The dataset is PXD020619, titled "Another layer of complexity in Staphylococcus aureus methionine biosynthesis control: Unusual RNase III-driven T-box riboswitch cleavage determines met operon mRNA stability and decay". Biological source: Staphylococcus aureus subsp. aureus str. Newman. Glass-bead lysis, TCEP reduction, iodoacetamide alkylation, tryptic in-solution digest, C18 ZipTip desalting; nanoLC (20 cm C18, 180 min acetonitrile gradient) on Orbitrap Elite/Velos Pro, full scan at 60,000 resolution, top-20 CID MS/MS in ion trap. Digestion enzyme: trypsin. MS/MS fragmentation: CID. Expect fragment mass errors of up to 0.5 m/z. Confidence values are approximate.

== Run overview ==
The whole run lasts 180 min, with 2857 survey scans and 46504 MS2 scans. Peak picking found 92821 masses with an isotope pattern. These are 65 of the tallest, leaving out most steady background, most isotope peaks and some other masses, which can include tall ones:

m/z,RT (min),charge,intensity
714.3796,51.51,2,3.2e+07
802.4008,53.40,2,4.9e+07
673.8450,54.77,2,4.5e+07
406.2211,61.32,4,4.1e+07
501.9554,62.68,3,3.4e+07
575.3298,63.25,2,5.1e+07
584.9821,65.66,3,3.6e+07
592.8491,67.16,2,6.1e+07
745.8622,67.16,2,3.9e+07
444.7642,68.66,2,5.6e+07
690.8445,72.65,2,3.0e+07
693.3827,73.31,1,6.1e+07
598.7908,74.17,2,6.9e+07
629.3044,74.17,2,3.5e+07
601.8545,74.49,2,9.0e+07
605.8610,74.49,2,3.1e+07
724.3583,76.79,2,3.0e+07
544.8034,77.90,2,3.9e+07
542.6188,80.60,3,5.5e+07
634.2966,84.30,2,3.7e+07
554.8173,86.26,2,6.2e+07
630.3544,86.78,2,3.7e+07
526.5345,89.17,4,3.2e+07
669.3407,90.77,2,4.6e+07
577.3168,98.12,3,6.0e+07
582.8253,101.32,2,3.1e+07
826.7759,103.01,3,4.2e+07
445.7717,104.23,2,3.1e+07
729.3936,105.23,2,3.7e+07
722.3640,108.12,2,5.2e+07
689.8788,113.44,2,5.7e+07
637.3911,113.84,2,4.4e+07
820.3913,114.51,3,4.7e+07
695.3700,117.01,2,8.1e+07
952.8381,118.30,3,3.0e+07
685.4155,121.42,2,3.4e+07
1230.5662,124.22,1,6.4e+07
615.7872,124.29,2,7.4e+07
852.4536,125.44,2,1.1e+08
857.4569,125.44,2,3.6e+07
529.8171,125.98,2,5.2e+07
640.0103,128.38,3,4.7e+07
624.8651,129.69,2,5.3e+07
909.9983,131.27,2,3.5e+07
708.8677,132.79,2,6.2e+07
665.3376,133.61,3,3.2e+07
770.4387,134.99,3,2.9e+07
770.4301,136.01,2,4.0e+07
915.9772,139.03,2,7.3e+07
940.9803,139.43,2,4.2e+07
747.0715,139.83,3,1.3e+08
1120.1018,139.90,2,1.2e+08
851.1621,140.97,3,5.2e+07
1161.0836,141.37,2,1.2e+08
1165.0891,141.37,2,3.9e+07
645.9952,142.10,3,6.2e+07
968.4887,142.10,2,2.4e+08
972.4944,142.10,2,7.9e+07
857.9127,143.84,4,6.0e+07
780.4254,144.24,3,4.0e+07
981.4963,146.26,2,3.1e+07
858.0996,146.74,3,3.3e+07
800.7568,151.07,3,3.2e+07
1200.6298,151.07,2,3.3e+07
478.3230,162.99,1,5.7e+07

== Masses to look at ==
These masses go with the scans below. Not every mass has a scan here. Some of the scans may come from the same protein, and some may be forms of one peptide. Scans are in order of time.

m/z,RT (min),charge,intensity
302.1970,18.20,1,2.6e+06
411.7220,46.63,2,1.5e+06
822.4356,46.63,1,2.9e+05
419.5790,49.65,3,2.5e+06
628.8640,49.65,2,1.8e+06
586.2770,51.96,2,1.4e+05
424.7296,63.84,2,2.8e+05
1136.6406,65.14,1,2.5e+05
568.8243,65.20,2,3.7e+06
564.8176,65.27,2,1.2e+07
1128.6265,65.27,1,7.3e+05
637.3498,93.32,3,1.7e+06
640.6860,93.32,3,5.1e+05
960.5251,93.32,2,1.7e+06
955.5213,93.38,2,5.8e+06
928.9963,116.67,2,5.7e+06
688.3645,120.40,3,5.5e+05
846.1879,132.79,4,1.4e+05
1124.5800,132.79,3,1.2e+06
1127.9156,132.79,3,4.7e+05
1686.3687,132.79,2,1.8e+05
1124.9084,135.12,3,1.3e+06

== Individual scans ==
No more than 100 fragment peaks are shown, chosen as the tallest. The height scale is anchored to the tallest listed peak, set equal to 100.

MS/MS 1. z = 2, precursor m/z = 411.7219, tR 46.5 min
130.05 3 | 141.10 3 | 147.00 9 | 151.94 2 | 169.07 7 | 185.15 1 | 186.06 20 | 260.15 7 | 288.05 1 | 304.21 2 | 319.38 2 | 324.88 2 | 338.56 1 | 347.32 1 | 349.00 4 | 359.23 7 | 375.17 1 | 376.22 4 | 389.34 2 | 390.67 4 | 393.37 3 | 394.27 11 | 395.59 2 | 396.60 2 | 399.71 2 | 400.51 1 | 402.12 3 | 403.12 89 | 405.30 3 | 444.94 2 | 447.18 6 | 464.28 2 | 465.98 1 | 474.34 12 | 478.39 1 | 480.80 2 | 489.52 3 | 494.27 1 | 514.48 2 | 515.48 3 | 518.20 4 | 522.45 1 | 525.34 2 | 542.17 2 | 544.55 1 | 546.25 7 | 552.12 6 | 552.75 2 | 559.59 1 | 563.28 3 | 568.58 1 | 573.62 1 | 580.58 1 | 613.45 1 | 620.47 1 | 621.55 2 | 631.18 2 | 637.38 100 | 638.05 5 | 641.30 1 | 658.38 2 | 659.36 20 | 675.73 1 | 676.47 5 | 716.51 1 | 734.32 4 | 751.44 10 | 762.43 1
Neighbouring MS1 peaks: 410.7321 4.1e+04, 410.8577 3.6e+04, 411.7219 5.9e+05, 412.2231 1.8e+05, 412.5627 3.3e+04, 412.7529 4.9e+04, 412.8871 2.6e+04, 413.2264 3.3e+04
Interpretation: ANYDVLK [99%]
Annotation:
| m/z | ion |
|---|---|
| 147.00 | y(1) |
| 260.15 | y(2) |
| 359.23 | y(3) |
| 474.34 | y(4) |
| 637.38 | y(5) |
| 751.44 | y(6) |
| 376.22 | y(6)++ |
| 186.06 | b(2) |
| 563.28 | b(5) |
| 676.47 | b(6) |
| 130.05 | y(1)-NH3 |
| 734.32 | y(6)-NH3 |
| 169.07 | b(2)-NH3 |
| 447.18 | b(4)-NH3 |
| 546.25 | b(5)-NH3 |
| 658.38 | b(6)-H2O |
| 659.36 | b(6)-NH3 |
| 403.12 | p-H2O++ |

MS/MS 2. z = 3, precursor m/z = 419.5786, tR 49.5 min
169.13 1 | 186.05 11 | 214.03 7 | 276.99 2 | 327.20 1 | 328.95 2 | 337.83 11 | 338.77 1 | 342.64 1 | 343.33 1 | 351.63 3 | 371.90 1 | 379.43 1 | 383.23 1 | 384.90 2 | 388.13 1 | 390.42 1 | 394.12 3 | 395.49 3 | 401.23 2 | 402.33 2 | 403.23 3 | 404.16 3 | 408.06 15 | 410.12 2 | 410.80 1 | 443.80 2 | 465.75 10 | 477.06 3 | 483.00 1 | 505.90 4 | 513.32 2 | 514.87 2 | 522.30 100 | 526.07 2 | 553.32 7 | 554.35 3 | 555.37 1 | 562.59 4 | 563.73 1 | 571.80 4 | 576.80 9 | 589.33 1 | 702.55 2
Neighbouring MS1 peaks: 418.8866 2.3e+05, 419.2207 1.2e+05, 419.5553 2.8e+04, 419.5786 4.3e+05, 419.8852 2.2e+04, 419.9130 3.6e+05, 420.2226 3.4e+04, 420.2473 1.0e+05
Interpretation: NVLSTLEQPKK [99%]
Annotation:
| m/z | ion |
|---|---|
| 465.75 | y(8)++ |
| 522.30 | y(9)++ |
| 571.80 | y(10)++ |
| 214.03 | b(2) |
| 513.32 | y(9)-H2O++ |
| 186.05 | a(2) |

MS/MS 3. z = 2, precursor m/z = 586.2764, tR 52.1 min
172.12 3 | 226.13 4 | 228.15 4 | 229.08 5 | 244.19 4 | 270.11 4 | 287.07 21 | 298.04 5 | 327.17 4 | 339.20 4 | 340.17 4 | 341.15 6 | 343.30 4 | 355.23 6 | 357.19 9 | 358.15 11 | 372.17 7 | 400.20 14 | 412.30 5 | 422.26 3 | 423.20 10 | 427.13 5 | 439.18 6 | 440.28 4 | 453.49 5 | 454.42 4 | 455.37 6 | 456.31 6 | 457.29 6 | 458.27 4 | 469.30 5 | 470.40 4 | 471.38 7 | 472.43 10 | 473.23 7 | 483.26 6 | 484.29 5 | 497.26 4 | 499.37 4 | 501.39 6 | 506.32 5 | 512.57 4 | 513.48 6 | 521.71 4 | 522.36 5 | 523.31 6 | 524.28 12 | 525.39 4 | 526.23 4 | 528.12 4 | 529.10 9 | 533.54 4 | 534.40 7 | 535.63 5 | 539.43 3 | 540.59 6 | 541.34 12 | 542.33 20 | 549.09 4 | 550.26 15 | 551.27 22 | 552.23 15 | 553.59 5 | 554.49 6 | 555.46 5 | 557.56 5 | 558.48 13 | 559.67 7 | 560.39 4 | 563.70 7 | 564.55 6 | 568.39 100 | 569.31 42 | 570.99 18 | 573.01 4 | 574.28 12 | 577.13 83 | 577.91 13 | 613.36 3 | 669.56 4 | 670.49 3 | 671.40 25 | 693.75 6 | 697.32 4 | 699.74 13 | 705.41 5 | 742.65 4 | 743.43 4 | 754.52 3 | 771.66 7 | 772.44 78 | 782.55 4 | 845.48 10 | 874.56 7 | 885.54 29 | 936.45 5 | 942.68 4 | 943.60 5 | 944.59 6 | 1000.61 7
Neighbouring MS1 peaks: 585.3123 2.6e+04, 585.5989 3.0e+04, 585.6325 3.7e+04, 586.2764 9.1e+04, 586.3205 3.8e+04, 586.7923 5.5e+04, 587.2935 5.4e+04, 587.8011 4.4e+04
Interpretation: NGDITEDELR[Label:13C(6)15N(4)] [99%]
Annotation:
| m/z | ion |
|---|---|
| 542.33 | y(4) |
| 671.40 | y(5) |
| 772.44 | y(6) |
| 885.54 | y(7) |
| 1000.61 | y(8) |
| 172.12 | b(2) |
| 287.07 | b(3) |
| 400.20 | b(4) |
| 524.28 | y(4)-H2O |
| 270.11 | b(3)-NH3 |
| 483.26 | b(5)-H2O |
| 613.36 | b(6)-NH3 |
| 577.13 | p-H2O++ |

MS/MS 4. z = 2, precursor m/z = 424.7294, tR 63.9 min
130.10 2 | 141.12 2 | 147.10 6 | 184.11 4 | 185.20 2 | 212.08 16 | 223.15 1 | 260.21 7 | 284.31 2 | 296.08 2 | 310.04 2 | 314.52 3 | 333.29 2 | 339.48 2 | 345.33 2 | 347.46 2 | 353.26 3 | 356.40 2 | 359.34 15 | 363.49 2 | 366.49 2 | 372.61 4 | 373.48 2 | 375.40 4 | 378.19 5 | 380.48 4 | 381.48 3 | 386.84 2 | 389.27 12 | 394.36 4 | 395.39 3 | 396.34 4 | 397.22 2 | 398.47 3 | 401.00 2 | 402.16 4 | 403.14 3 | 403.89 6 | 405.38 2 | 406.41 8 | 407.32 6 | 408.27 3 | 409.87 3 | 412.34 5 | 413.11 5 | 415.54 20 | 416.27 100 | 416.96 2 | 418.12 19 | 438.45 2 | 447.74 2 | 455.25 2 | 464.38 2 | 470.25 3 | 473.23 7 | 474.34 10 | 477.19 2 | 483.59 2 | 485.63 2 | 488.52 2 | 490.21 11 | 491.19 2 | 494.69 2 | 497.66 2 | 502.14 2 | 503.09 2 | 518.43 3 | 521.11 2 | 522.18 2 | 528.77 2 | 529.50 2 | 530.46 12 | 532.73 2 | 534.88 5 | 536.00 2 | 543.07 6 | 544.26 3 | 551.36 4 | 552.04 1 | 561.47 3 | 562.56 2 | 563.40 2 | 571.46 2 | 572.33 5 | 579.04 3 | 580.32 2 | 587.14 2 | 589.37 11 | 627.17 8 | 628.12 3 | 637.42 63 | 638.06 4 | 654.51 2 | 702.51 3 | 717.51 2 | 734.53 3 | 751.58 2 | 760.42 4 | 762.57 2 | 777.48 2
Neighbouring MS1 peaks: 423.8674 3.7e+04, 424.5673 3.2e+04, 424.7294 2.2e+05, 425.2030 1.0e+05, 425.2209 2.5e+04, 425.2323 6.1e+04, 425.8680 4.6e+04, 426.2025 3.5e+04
Relative to scan 1, this peptide measures about 26.01 Da heavier. The peaks in common include scan 1's y(1), y(2), y(3), y(4) and y(5). Shifted by that mass: that scan's b(2) to 212.08, b(5) to 589.37.
Interpretation: [Delta:H(2)C(2)]-ANYDVLK [60%]
Annotation:
| m/z | ion |
|---|---|
| 147.10 | y(1) |
| 260.21 | y(2) |
| 359.34 | y(3) |
| 474.34 | y(4) |
| 637.42 | y(5) |
| 212.08 | b(2) |
| 490.21 | b(4) |
| 589.37 | b(5) |
| 473.23 | b(4)-NH3 |
| 572.33 | b(5)-NH3 |
| 184.11 | a(2) |
| 415.54 | p-H2O++ |
| 491.19 | b(4) iso1 |

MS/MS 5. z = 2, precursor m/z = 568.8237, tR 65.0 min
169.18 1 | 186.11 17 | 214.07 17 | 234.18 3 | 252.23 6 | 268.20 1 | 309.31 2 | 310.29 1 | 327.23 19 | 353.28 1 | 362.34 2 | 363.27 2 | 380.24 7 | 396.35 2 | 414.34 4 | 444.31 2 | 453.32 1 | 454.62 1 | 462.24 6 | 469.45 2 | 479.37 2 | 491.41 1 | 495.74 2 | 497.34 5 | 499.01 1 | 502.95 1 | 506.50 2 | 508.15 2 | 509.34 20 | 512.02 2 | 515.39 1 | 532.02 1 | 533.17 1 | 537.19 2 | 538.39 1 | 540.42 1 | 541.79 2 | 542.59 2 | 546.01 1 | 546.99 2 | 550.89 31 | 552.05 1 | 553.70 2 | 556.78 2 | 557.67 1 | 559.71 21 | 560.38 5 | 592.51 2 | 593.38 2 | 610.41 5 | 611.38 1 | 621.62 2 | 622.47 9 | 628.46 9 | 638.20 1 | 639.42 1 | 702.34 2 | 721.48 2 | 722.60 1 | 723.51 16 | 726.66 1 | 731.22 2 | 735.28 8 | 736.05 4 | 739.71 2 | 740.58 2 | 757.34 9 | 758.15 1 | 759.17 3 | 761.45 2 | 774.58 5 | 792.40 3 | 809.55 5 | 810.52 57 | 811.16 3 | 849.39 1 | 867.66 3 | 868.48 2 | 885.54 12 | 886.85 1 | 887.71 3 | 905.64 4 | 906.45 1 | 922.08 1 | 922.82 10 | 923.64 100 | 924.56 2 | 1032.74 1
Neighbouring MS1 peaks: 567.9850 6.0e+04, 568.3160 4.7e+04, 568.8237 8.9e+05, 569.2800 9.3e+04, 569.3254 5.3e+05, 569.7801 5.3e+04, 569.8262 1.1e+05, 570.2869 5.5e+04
Interpretation: NVLSTLEQPK[Label:13C(6)15N(2)] [99%]
Annotation:
| m/z | ion |
|---|---|
| 252.23 | y(2) |
| 380.24 | y(3) |
| 509.34 | y(4) |
| 622.47 | y(5) |
| 723.51 | y(6) |
| 810.52 | y(7) |
| 923.64 | y(8) |
| 462.24 | y(8)++ |
| 214.07 | b(2) |
| 327.23 | b(3) |
| 414.34 | b(4) |
| 628.46 | b(6) |
| 757.34 | b(7) |
| 885.54 | b(8) |
| 234.18 | y(2)-H2O |
| 792.40 | y(7)-H2O |
| 905.64 | y(8)-H2O |
| 497.34 | b(5)-H2O |
| 610.41 | b(6)-H2O |
| 867.66 | b(8)-H2O |
| 186.11 | a(2) |
| 559.71 | p-H2O++ |
| 758.15 | b(7) iso1 |
| 906.45 | y(8)-H2O iso1 |
| 924.56 | y(8) iso1 |

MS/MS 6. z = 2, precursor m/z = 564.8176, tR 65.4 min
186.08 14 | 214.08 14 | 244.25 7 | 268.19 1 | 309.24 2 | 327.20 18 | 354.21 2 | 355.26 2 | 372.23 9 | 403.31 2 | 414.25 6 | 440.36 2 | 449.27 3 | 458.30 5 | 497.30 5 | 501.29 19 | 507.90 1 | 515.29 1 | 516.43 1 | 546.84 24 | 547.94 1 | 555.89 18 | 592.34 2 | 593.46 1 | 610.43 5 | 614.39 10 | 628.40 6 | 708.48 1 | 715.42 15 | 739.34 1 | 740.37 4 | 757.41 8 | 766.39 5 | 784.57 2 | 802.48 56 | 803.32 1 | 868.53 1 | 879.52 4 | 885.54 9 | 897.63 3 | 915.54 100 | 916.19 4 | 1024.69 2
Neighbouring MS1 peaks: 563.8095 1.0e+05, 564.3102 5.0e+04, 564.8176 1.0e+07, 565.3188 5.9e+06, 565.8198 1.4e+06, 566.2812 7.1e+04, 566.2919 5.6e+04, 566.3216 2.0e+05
Compared with scan 5, the neutral mass is about 8.01 Da lighter. Recurring here: that scan's b(2), b(3), b(4), b(6), b(7) and b(8). Moved by the same mass: that scan's y(2) to 244.25, y(3) to 372.23, y(4) to 501.29, y(5) to 614.39, y(6) to 715.42.
Interpretation: NVLSTLEQPK [99%]
Annotation:
| m/z | ion |
|---|---|
| 244.25 | y(2) |
| 372.23 | y(3) |
| 501.29 | y(4) |
| 614.39 | y(5) |
| 715.42 | y(6) |
| 802.48 | y(7) |
| 915.54 | y(8) |
| 458.30 | y(8)++ |
| 214.08 | b(2) |
| 327.20 | b(3) |
| 414.25 | b(4) |
| 515.29 | b(5) |
| 628.40 | b(6) |
| 757.41 | b(7) |
| 885.54 | b(8) |
| 355.26 | y(3)-NH3 |
| 897.63 | y(8)-H2O |
| 449.27 | y(8)-H2O++ |
| 309.24 | b(3)-H2O |
| 497.30 | b(5)-H2O |
| 610.43 | b(6)-H2O |
| 740.37 | b(7)-NH3 |
| 186.08 | a(2) |
| 555.89 | p-H2O++ |
| 803.32 | y(7) iso1 |

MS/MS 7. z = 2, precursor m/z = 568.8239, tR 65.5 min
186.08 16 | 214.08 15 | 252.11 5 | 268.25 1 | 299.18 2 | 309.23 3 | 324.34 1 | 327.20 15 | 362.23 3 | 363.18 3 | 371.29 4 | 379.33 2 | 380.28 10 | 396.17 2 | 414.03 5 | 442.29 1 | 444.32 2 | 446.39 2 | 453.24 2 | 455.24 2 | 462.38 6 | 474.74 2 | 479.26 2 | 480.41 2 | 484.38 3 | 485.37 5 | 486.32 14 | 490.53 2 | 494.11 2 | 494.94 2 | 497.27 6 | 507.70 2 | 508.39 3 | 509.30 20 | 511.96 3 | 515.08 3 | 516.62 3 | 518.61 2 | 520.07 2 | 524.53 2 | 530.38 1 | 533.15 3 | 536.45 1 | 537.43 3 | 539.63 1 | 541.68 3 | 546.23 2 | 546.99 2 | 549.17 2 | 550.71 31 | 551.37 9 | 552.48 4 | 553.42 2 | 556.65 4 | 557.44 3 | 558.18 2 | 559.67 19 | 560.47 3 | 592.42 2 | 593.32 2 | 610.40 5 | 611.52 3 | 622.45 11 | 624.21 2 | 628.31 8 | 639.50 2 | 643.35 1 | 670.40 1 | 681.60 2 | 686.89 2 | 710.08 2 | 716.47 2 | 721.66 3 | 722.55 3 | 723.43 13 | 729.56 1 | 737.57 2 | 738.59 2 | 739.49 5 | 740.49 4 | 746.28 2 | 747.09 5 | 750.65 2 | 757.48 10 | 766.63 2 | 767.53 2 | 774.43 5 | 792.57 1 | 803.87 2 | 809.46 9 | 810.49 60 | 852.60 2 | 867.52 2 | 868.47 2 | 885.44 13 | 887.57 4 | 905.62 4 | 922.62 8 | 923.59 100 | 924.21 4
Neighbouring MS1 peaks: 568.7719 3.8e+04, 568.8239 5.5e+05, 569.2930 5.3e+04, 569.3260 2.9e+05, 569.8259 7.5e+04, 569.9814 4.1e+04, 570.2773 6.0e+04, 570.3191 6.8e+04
Same precursor as scan 5 and at about the same time. Recurring here: that scan's b(8), y(2), y(3), y(4), y(5), y(6), y(7) and y(8).
Interpretation: NVLSTLEQPK[Label:13C(6)15N(2)] [99%]
Annotation:
| m/z | ion |
|---|---|
| 252.11 | y(2) |
| 380.28 | y(3) |
| 509.30 | y(4) |
| 622.45 | y(5) |
| 723.43 | y(6) |
| 810.49 | y(7) |
| 923.59 | y(8) |
| 214.08 | b(2) |
| 327.20 | b(3) |
| 628.31 | b(6) |
| 757.48 | b(7) |
| 885.44 | b(8) |
| 905.62 | y(8)-H2O |
| 309.23 | b(3)-H2O |
| 497.27 | b(5)-H2O |
| 610.40 | b(6)-H2O |
| 739.49 | b(7)-H2O |
| 186.08 | a(2) |
| 559.67 | p-H2O++ |
| 611.52 | b(6)-H2O iso1 |

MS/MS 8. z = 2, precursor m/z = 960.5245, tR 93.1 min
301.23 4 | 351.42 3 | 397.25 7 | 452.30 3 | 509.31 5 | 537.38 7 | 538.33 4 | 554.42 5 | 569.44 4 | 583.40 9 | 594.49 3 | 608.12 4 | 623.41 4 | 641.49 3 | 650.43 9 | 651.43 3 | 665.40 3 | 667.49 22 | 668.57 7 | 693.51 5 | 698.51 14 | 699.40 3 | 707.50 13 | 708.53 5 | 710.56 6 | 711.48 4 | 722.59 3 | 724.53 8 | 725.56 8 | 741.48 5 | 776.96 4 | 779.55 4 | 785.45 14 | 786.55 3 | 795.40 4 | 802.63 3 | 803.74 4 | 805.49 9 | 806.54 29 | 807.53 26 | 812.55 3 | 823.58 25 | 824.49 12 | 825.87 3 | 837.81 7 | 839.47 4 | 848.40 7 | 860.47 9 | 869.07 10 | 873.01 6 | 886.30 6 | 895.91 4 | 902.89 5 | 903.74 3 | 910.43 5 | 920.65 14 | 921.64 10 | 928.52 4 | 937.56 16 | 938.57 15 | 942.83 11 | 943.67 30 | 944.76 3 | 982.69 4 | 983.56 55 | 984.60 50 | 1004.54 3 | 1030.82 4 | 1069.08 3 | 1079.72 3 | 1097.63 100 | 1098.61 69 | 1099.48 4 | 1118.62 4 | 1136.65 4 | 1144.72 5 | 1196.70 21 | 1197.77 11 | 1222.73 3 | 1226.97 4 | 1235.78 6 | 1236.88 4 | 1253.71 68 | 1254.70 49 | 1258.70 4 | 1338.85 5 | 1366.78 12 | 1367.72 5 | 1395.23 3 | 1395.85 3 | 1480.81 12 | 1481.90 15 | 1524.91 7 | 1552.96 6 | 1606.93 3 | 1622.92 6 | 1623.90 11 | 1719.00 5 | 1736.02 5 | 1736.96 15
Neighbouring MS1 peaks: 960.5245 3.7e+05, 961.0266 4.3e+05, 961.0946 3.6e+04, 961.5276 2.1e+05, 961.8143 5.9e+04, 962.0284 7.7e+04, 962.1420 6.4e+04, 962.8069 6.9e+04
Interpretation: AIIAANLGVNPTSDGEVIR[Label:13C(6)15N(4)] [99%]
Annotation:
| m/z | ion |
|---|---|
| 397.25 | y(3) |
| 583.40 | y(5) |
| 698.51 | y(6) |
| 785.45 | y(7) |
| 983.56 | y(9) |
| 1097.63 | y(10) |
| 1196.70 | y(11) |
| 1253.71 | y(12) |
| 1366.78 | y(13) |
| 1480.81 | y(14) |
| 554.42 | b(6) |
| 667.49 | b(7) |
| 724.53 | b(8) |
| 823.58 | b(9) |
| 937.56 | b(10) |
| 1222.73 | b(13) |
| 509.31 | y(4)-NH3 |
| 1235.78 | y(12)-H2O |
| 351.42 | b(4)-H2O |
| 537.38 | b(6)-NH3 |
| 650.43 | b(7)-NH3 |
| 707.50 | b(8)-NH3 |
| 805.49 | b(9)-H2O |
| 806.54 | b(9)-NH3 |
| 920.65 | b(10)-NH3 |
| 1118.62 | b(12)-NH3 |
| 651.43 | b(7)-NH3 iso1 |
| 668.57 | b(7) iso1 |
| 699.40 | y(6) iso1 |
| 708.53 | b(8)-NH3 iso1 |
| 786.55 | y(7) iso1 |
| 824.49 | b(9) iso1 |
| 921.64 | b(10)-NH3 iso1 |
| 1098.61 | y(10) iso1 |
| 1197.77 | y(11) iso1 |
| 1236.88 | y(12)-H2O iso1 |
| 1254.70 | y(12) iso1 |
| 1367.72 | y(13) iso1 |

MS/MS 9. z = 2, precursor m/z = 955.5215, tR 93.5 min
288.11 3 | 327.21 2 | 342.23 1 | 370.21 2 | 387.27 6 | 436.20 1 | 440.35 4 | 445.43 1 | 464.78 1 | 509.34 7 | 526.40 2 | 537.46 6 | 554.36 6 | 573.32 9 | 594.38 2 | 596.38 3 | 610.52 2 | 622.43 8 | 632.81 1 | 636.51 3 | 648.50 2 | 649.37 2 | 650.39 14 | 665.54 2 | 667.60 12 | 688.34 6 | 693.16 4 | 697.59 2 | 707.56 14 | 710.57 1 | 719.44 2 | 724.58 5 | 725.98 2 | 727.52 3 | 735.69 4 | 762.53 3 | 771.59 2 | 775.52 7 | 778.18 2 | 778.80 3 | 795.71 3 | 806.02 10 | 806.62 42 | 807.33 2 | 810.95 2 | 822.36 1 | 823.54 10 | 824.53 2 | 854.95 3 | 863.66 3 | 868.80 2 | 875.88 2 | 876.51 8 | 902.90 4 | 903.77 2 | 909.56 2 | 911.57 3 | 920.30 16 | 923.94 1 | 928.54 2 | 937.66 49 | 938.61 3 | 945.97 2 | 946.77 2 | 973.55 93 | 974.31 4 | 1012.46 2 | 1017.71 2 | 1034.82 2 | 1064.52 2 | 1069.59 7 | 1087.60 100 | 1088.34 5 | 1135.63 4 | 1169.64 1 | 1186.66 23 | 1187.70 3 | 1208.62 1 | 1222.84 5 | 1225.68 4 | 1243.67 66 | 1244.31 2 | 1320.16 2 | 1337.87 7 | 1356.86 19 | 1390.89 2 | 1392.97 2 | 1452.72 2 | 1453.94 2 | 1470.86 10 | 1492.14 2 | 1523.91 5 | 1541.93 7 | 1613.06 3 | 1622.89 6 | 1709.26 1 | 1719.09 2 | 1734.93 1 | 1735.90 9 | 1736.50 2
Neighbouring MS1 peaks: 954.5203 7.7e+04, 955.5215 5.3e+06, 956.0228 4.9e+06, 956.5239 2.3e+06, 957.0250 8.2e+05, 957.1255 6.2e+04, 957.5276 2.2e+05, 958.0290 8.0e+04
Relative to scan 8, this peptide measures about 10.01 Da lighter. Recurring here: scan 8's b(6), b(7), b(8), b(9), b(10) and b(13). Moved by the same mass: scan 8's y(3) to 387.27, y(5) to 573.32, y(6) to 688.34, y(7) to 775.52, y(9) to 973.55.
Interpretation: AIIAANLGVNPTSDGEVIR [99%]
Annotation:
| m/z | ion |
|---|---|
| 288.11 | y(2) |
| 387.27 | y(3) |
| 573.32 | y(5) |
| 688.34 | y(6) |
| 775.52 | y(7) |
| 876.51 | y(8) |
| 973.55 | y(9) |
| 1087.60 | y(10) |
| 1186.66 | y(11) |
| 1243.67 | y(12) |
| 622.43 | y(12)++ |
| 1356.86 | y(13) |
| 1470.86 | y(14) |
| 1541.93 | y(15) |
| 771.59 | y(15)++ |
| 1613.06 | y(16) |
| 863.66 | y(17)++ |
| 920.30 | y(18)++ |
| 440.35 | b(5) |
| 554.36 | b(6) |
| 667.60 | b(7) |
| 724.58 | b(8) |
| 823.54 | b(9) |
| 937.66 | b(10) |
| 1034.82 | b(11) |
| 1135.63 | b(12) |
| 1222.84 | b(13) |
| 1337.87 | b(14) |
| 1622.89 | b(17) |
| 1735.90 | b(18) |
| 370.21 | y(3)-NH3 |
| 1069.59 | y(10)-H2O |
| 1225.68 | y(12)-H2O |
| 537.46 | b(6)-NH3 |
| 650.39 | b(7)-NH3 |
| 707.56 | b(8)-NH3 |
| 1017.71 | b(11)-NH3 |
| 526.40 | a(6) |
| 909.56 | a(10) |
| 806.62 | b(9)-NH3 or y(16)++ |
| 946.77 | p-H2O++ |
| 824.53 | b(9) iso1 |
| 938.61 | b(10) iso1 |
| 1187.70 | y(11) iso1 |

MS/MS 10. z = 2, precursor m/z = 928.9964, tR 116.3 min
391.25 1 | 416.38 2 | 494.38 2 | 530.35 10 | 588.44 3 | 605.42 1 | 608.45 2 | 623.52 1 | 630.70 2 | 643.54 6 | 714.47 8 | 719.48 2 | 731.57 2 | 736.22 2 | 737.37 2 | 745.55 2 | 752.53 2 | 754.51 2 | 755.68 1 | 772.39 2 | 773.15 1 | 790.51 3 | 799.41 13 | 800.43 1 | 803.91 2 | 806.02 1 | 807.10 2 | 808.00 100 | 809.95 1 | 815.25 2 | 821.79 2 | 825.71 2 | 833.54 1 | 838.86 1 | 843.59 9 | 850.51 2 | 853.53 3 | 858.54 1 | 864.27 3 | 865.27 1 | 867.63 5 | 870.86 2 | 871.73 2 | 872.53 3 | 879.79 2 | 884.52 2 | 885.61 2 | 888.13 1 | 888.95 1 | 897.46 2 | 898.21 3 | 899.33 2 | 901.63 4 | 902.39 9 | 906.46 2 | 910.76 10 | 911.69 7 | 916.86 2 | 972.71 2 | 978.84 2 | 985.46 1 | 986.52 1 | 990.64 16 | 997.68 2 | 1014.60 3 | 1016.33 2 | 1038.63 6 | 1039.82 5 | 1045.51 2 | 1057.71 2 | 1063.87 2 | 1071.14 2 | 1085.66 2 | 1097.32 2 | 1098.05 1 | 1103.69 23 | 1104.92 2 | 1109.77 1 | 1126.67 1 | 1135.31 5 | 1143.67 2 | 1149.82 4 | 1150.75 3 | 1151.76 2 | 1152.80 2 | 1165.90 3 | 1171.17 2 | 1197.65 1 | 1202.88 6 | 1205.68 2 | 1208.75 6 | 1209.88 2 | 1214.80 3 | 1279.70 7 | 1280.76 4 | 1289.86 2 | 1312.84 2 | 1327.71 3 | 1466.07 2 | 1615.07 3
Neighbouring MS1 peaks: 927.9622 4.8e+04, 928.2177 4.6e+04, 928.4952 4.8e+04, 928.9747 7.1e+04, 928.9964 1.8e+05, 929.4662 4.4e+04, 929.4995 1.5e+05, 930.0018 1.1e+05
Interpretation: IEPNNSVLFEAINLQR [99%]
Annotation:
| m/z | ion |
|---|---|
| 530.35 | y(4) |
| 643.54 | y(5) |
| 714.47 | y(6) |
| 843.59 | y(7) |
| 990.64 | y(8) |
| 1103.69 | y(9) |
| 1202.88 | y(10) |
| 1289.86 | y(11) |
| 1615.07 | y(14) |
| 808.00 | y(14)++ |
| 872.53 | y(15)++ |
| 867.63 | b(8) |
| 1014.60 | b(9) |
| 1214.80 | b(11) |
| 1327.71 | b(12) |
| 972.71 | y(8)-H2O |
| 1085.66 | y(9)-H2O |
| 799.41 | y(14)-H2O++ or y(14)-NH3++ |

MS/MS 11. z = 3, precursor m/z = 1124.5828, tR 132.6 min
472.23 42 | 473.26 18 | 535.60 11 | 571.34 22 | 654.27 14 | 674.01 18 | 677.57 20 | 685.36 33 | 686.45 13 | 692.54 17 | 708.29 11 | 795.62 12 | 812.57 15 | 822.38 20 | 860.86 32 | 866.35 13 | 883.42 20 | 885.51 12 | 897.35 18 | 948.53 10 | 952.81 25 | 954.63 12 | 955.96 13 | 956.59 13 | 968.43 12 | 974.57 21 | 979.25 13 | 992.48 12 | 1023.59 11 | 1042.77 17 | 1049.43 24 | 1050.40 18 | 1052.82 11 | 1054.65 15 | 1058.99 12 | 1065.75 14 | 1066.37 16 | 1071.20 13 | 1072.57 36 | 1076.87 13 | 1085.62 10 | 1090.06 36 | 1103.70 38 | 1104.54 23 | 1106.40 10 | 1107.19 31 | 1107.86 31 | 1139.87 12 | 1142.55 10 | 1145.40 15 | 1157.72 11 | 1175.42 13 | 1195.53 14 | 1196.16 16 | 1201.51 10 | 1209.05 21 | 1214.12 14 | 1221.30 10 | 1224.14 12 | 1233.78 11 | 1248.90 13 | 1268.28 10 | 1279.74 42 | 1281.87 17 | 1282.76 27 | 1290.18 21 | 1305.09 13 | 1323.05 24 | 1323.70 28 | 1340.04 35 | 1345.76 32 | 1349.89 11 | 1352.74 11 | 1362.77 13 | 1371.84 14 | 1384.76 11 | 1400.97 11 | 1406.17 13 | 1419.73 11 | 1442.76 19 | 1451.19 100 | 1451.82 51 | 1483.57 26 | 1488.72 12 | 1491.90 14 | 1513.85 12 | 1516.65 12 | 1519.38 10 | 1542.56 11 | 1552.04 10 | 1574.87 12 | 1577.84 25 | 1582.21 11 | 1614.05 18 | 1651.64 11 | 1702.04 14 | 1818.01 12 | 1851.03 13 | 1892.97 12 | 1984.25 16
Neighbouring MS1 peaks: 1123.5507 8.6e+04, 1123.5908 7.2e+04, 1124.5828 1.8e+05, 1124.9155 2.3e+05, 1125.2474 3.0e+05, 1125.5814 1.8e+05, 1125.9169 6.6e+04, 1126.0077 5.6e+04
Interpretation: ANSNLLNGVTVDYYGAPTPVQQLASINVPEAR [90%]
Annotation:
| m/z | ion |
|---|---|
| 472.23 | y(4) |
| 571.34 | y(5) |
| 685.36 | y(6) |
| 885.51 | y(8) |
| 956.59 | y(9) |
| 860.86 | y(16)++ |
| 1145.40 | y(21)++ |
| 1323.05 | y(25)++ |
| 883.42 | b(9) |
| 1851.03 | b(18) |
| 974.57 | b(19)++ |
| 1451.19 | b(28)++ |
| 866.35 | b(9)-NH3 or b(17)-H2O++ |
| 473.26 | y(4) iso1 |
| 686.45 | y(6) iso1 |

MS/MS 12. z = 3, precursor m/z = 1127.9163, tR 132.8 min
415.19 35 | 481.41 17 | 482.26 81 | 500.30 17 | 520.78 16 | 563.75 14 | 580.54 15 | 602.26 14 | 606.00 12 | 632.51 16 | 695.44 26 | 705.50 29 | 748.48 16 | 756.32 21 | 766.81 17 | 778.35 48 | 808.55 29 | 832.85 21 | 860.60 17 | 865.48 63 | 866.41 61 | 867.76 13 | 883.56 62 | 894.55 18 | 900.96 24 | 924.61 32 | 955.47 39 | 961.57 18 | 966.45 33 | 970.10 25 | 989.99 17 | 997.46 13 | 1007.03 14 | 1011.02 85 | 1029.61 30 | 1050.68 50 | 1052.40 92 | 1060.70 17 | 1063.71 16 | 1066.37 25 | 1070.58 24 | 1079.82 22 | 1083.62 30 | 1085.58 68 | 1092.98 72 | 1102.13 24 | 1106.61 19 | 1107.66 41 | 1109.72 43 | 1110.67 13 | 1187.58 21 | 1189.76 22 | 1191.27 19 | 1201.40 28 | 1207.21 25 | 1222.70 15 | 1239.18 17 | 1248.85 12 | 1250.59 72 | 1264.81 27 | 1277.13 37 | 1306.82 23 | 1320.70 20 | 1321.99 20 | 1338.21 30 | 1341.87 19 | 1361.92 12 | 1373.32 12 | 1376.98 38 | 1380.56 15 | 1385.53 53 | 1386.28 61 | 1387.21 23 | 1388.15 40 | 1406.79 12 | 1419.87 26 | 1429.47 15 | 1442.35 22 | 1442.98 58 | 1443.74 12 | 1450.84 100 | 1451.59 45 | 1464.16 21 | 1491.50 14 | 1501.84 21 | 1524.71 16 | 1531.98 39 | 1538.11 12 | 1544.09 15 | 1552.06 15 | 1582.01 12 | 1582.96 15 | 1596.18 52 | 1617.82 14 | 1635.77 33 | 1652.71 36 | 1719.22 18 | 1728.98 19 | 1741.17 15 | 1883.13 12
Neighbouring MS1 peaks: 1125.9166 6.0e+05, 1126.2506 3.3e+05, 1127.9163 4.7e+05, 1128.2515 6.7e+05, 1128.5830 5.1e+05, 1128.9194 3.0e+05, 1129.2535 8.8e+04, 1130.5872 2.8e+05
Against scan 11, this peptide measures about 10.00 Da heavier. The peaks in common include that scan's b(9) and b(28)++. Moved by the same mass, divided by the ion's charge: that scan's y(4) to 482.26, y(6) to 695.44, y(9) to 966.45, y(16)++ to 865.48.
Interpretation: ANSNLLNGVTVDYYGAPTPVQQLASINVPEAR[Label:13C(6)15N(4)] [99%]
Annotation:
| m/z | ion |
|---|---|
| 482.26 | y(4) |
| 695.44 | y(6) |
| 808.55 | y(7) |
| 966.45 | y(9) |
| 1531.98 | y(14) |
| 865.48 | y(16)++ |
| 900.96 | y(17)++ |
| 1011.02 | y(19)++ |
| 1092.98 | y(20)++ |
| 1250.59 | y(23)++ |
| 1385.53 | y(26)++ |
| 500.30 | b(5) |
| 883.56 | b(9) |
| 1083.62 | b(11) |
| 1524.71 | b(14) |
| 1652.71 | b(16) |
| 1450.84 | b(28)++ |
| 1189.76 | y(11)-H2O |

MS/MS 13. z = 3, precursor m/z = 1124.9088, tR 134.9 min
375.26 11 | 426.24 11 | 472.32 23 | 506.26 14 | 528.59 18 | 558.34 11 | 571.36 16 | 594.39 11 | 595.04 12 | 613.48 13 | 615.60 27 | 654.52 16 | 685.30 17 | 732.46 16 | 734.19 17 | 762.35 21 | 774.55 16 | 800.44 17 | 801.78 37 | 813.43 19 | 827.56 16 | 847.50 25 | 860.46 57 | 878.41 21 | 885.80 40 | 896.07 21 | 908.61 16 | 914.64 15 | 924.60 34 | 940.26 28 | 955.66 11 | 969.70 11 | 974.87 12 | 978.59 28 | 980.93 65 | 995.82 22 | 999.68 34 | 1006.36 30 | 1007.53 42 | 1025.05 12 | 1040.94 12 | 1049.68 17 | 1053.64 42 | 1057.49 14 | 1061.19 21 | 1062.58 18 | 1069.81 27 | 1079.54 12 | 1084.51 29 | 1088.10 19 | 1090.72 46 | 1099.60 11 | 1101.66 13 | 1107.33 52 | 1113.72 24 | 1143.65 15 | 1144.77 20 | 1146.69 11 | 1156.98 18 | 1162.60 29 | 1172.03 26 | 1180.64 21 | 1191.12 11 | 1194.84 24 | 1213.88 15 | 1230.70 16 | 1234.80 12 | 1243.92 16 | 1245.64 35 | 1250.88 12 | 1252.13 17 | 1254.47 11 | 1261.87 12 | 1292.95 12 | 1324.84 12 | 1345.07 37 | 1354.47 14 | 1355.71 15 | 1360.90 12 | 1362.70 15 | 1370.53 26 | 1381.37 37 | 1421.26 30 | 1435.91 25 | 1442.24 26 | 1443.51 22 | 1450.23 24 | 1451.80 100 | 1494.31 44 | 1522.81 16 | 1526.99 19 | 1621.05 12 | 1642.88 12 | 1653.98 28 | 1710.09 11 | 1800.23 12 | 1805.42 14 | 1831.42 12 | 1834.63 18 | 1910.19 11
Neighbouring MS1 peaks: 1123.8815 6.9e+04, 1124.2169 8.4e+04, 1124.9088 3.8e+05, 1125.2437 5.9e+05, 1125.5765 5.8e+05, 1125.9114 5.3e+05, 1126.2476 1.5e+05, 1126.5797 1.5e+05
Against scan 11, this peptide measures about 0.98 Da heavier. The peaks in common include that scan's y(4), y(5), y(8) and y(16)++.
Interpretation: ANSNLLN[Deamidated]GVTVDYYGAPTPVQQLASINVPEAR [65%]
Annotation:
| m/z | ion |
|---|---|
| 375.26 | y(3) |
| 472.32 | y(4) |
| 571.36 | y(5) |
| 885.80 | y(8) |
| 1069.81 | y(10) |
| 860.46 | y(16)++ |
| 896.07 | y(17)++ |
| 924.60 | y(18)++ |
| 1006.36 | y(19)++ |
| 1194.84 | y(22)++ |
| 1245.64 | y(23)++ |
| 613.48 | b(6) |
| 1362.70 | b(13) |
| 1653.98 | b(16) |
| 827.56 | b(16)++ |
| 1345.07 | b(26)++ |

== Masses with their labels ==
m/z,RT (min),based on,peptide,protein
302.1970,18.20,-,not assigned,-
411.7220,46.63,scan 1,ANYDVLK,rplD
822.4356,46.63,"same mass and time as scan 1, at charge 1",ANYDVLK,rplD
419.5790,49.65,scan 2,NVLSTLEQPKK,rplD
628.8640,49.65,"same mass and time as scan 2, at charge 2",NVLSTLEQPKK,rplD
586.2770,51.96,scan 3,NGDITEDELR[Label:13C(6)15N(4)],frr
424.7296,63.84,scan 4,[Delta:H(2)C(2)]-ANYDVLK (uncertain),"rplD, if the peptide is right"
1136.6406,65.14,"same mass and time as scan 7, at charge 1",NVLSTLEQPK[Label:13C(6)15N(2)],rplD
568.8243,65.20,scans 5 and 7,NVLSTLEQPK[Label:13C(6)15N(2)],rplD
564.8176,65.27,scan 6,NVLSTLEQPK,rplD
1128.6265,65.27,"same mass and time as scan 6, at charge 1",NVLSTLEQPK,rplD
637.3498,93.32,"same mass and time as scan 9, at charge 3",AIIAANLGVNPTSDGEVIR,frr
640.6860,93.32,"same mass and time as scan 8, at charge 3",AIIAANLGVNPTSDGEVIR[Label:13C(6)15N(4)],frr
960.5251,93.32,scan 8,AIIAANLGVNPTSDGEVIR[Label:13C(6)15N(4)],frr
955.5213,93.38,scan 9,AIIAANLGVNPTSDGEVIR,frr
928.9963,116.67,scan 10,IEPNNSVLFEAINLQR,rplD
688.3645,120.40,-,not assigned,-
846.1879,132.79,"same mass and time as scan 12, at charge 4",ANSNLLNGVTVDYYGAPTPVQQLASINVPEAR[Label:13C(6)15N(4)],frr
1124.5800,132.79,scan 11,ANSNLLNGVTVDYYGAPTPVQQLASINVPEAR,frr
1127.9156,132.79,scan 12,ANSNLLNGVTVDYYGAPTPVQQLASINVPEAR[Label:13C(6)15N(4)],frr
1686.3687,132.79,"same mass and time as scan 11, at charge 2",ANSNLLNGVTVDYYGAPTPVQQLASINVPEAR,frr
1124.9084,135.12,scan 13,ANSNLLN[Deamidated]GVTVDYYGAPTPVQQLASINVPEAR (uncertain),"frr, if the peptide is right"

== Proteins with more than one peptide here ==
- Scans 1, 2, 5, 6, 7 and 10: 4 peptides of Large ribosomal subunit protein uL4 (rplD, A6QJ91). These scans cover residues 2-8, 26-41 and 141-151 of its 207 residues. Scan 4 may belong here too.
- Scans 3, 8, 9, 11 and 12: 3 peptides of Ribosome-recycling factor (frr, A6QGF9). These scans cover residues 31-62, 80-98 and 144-153 of its 184 residues. Scan 13 may belong here too.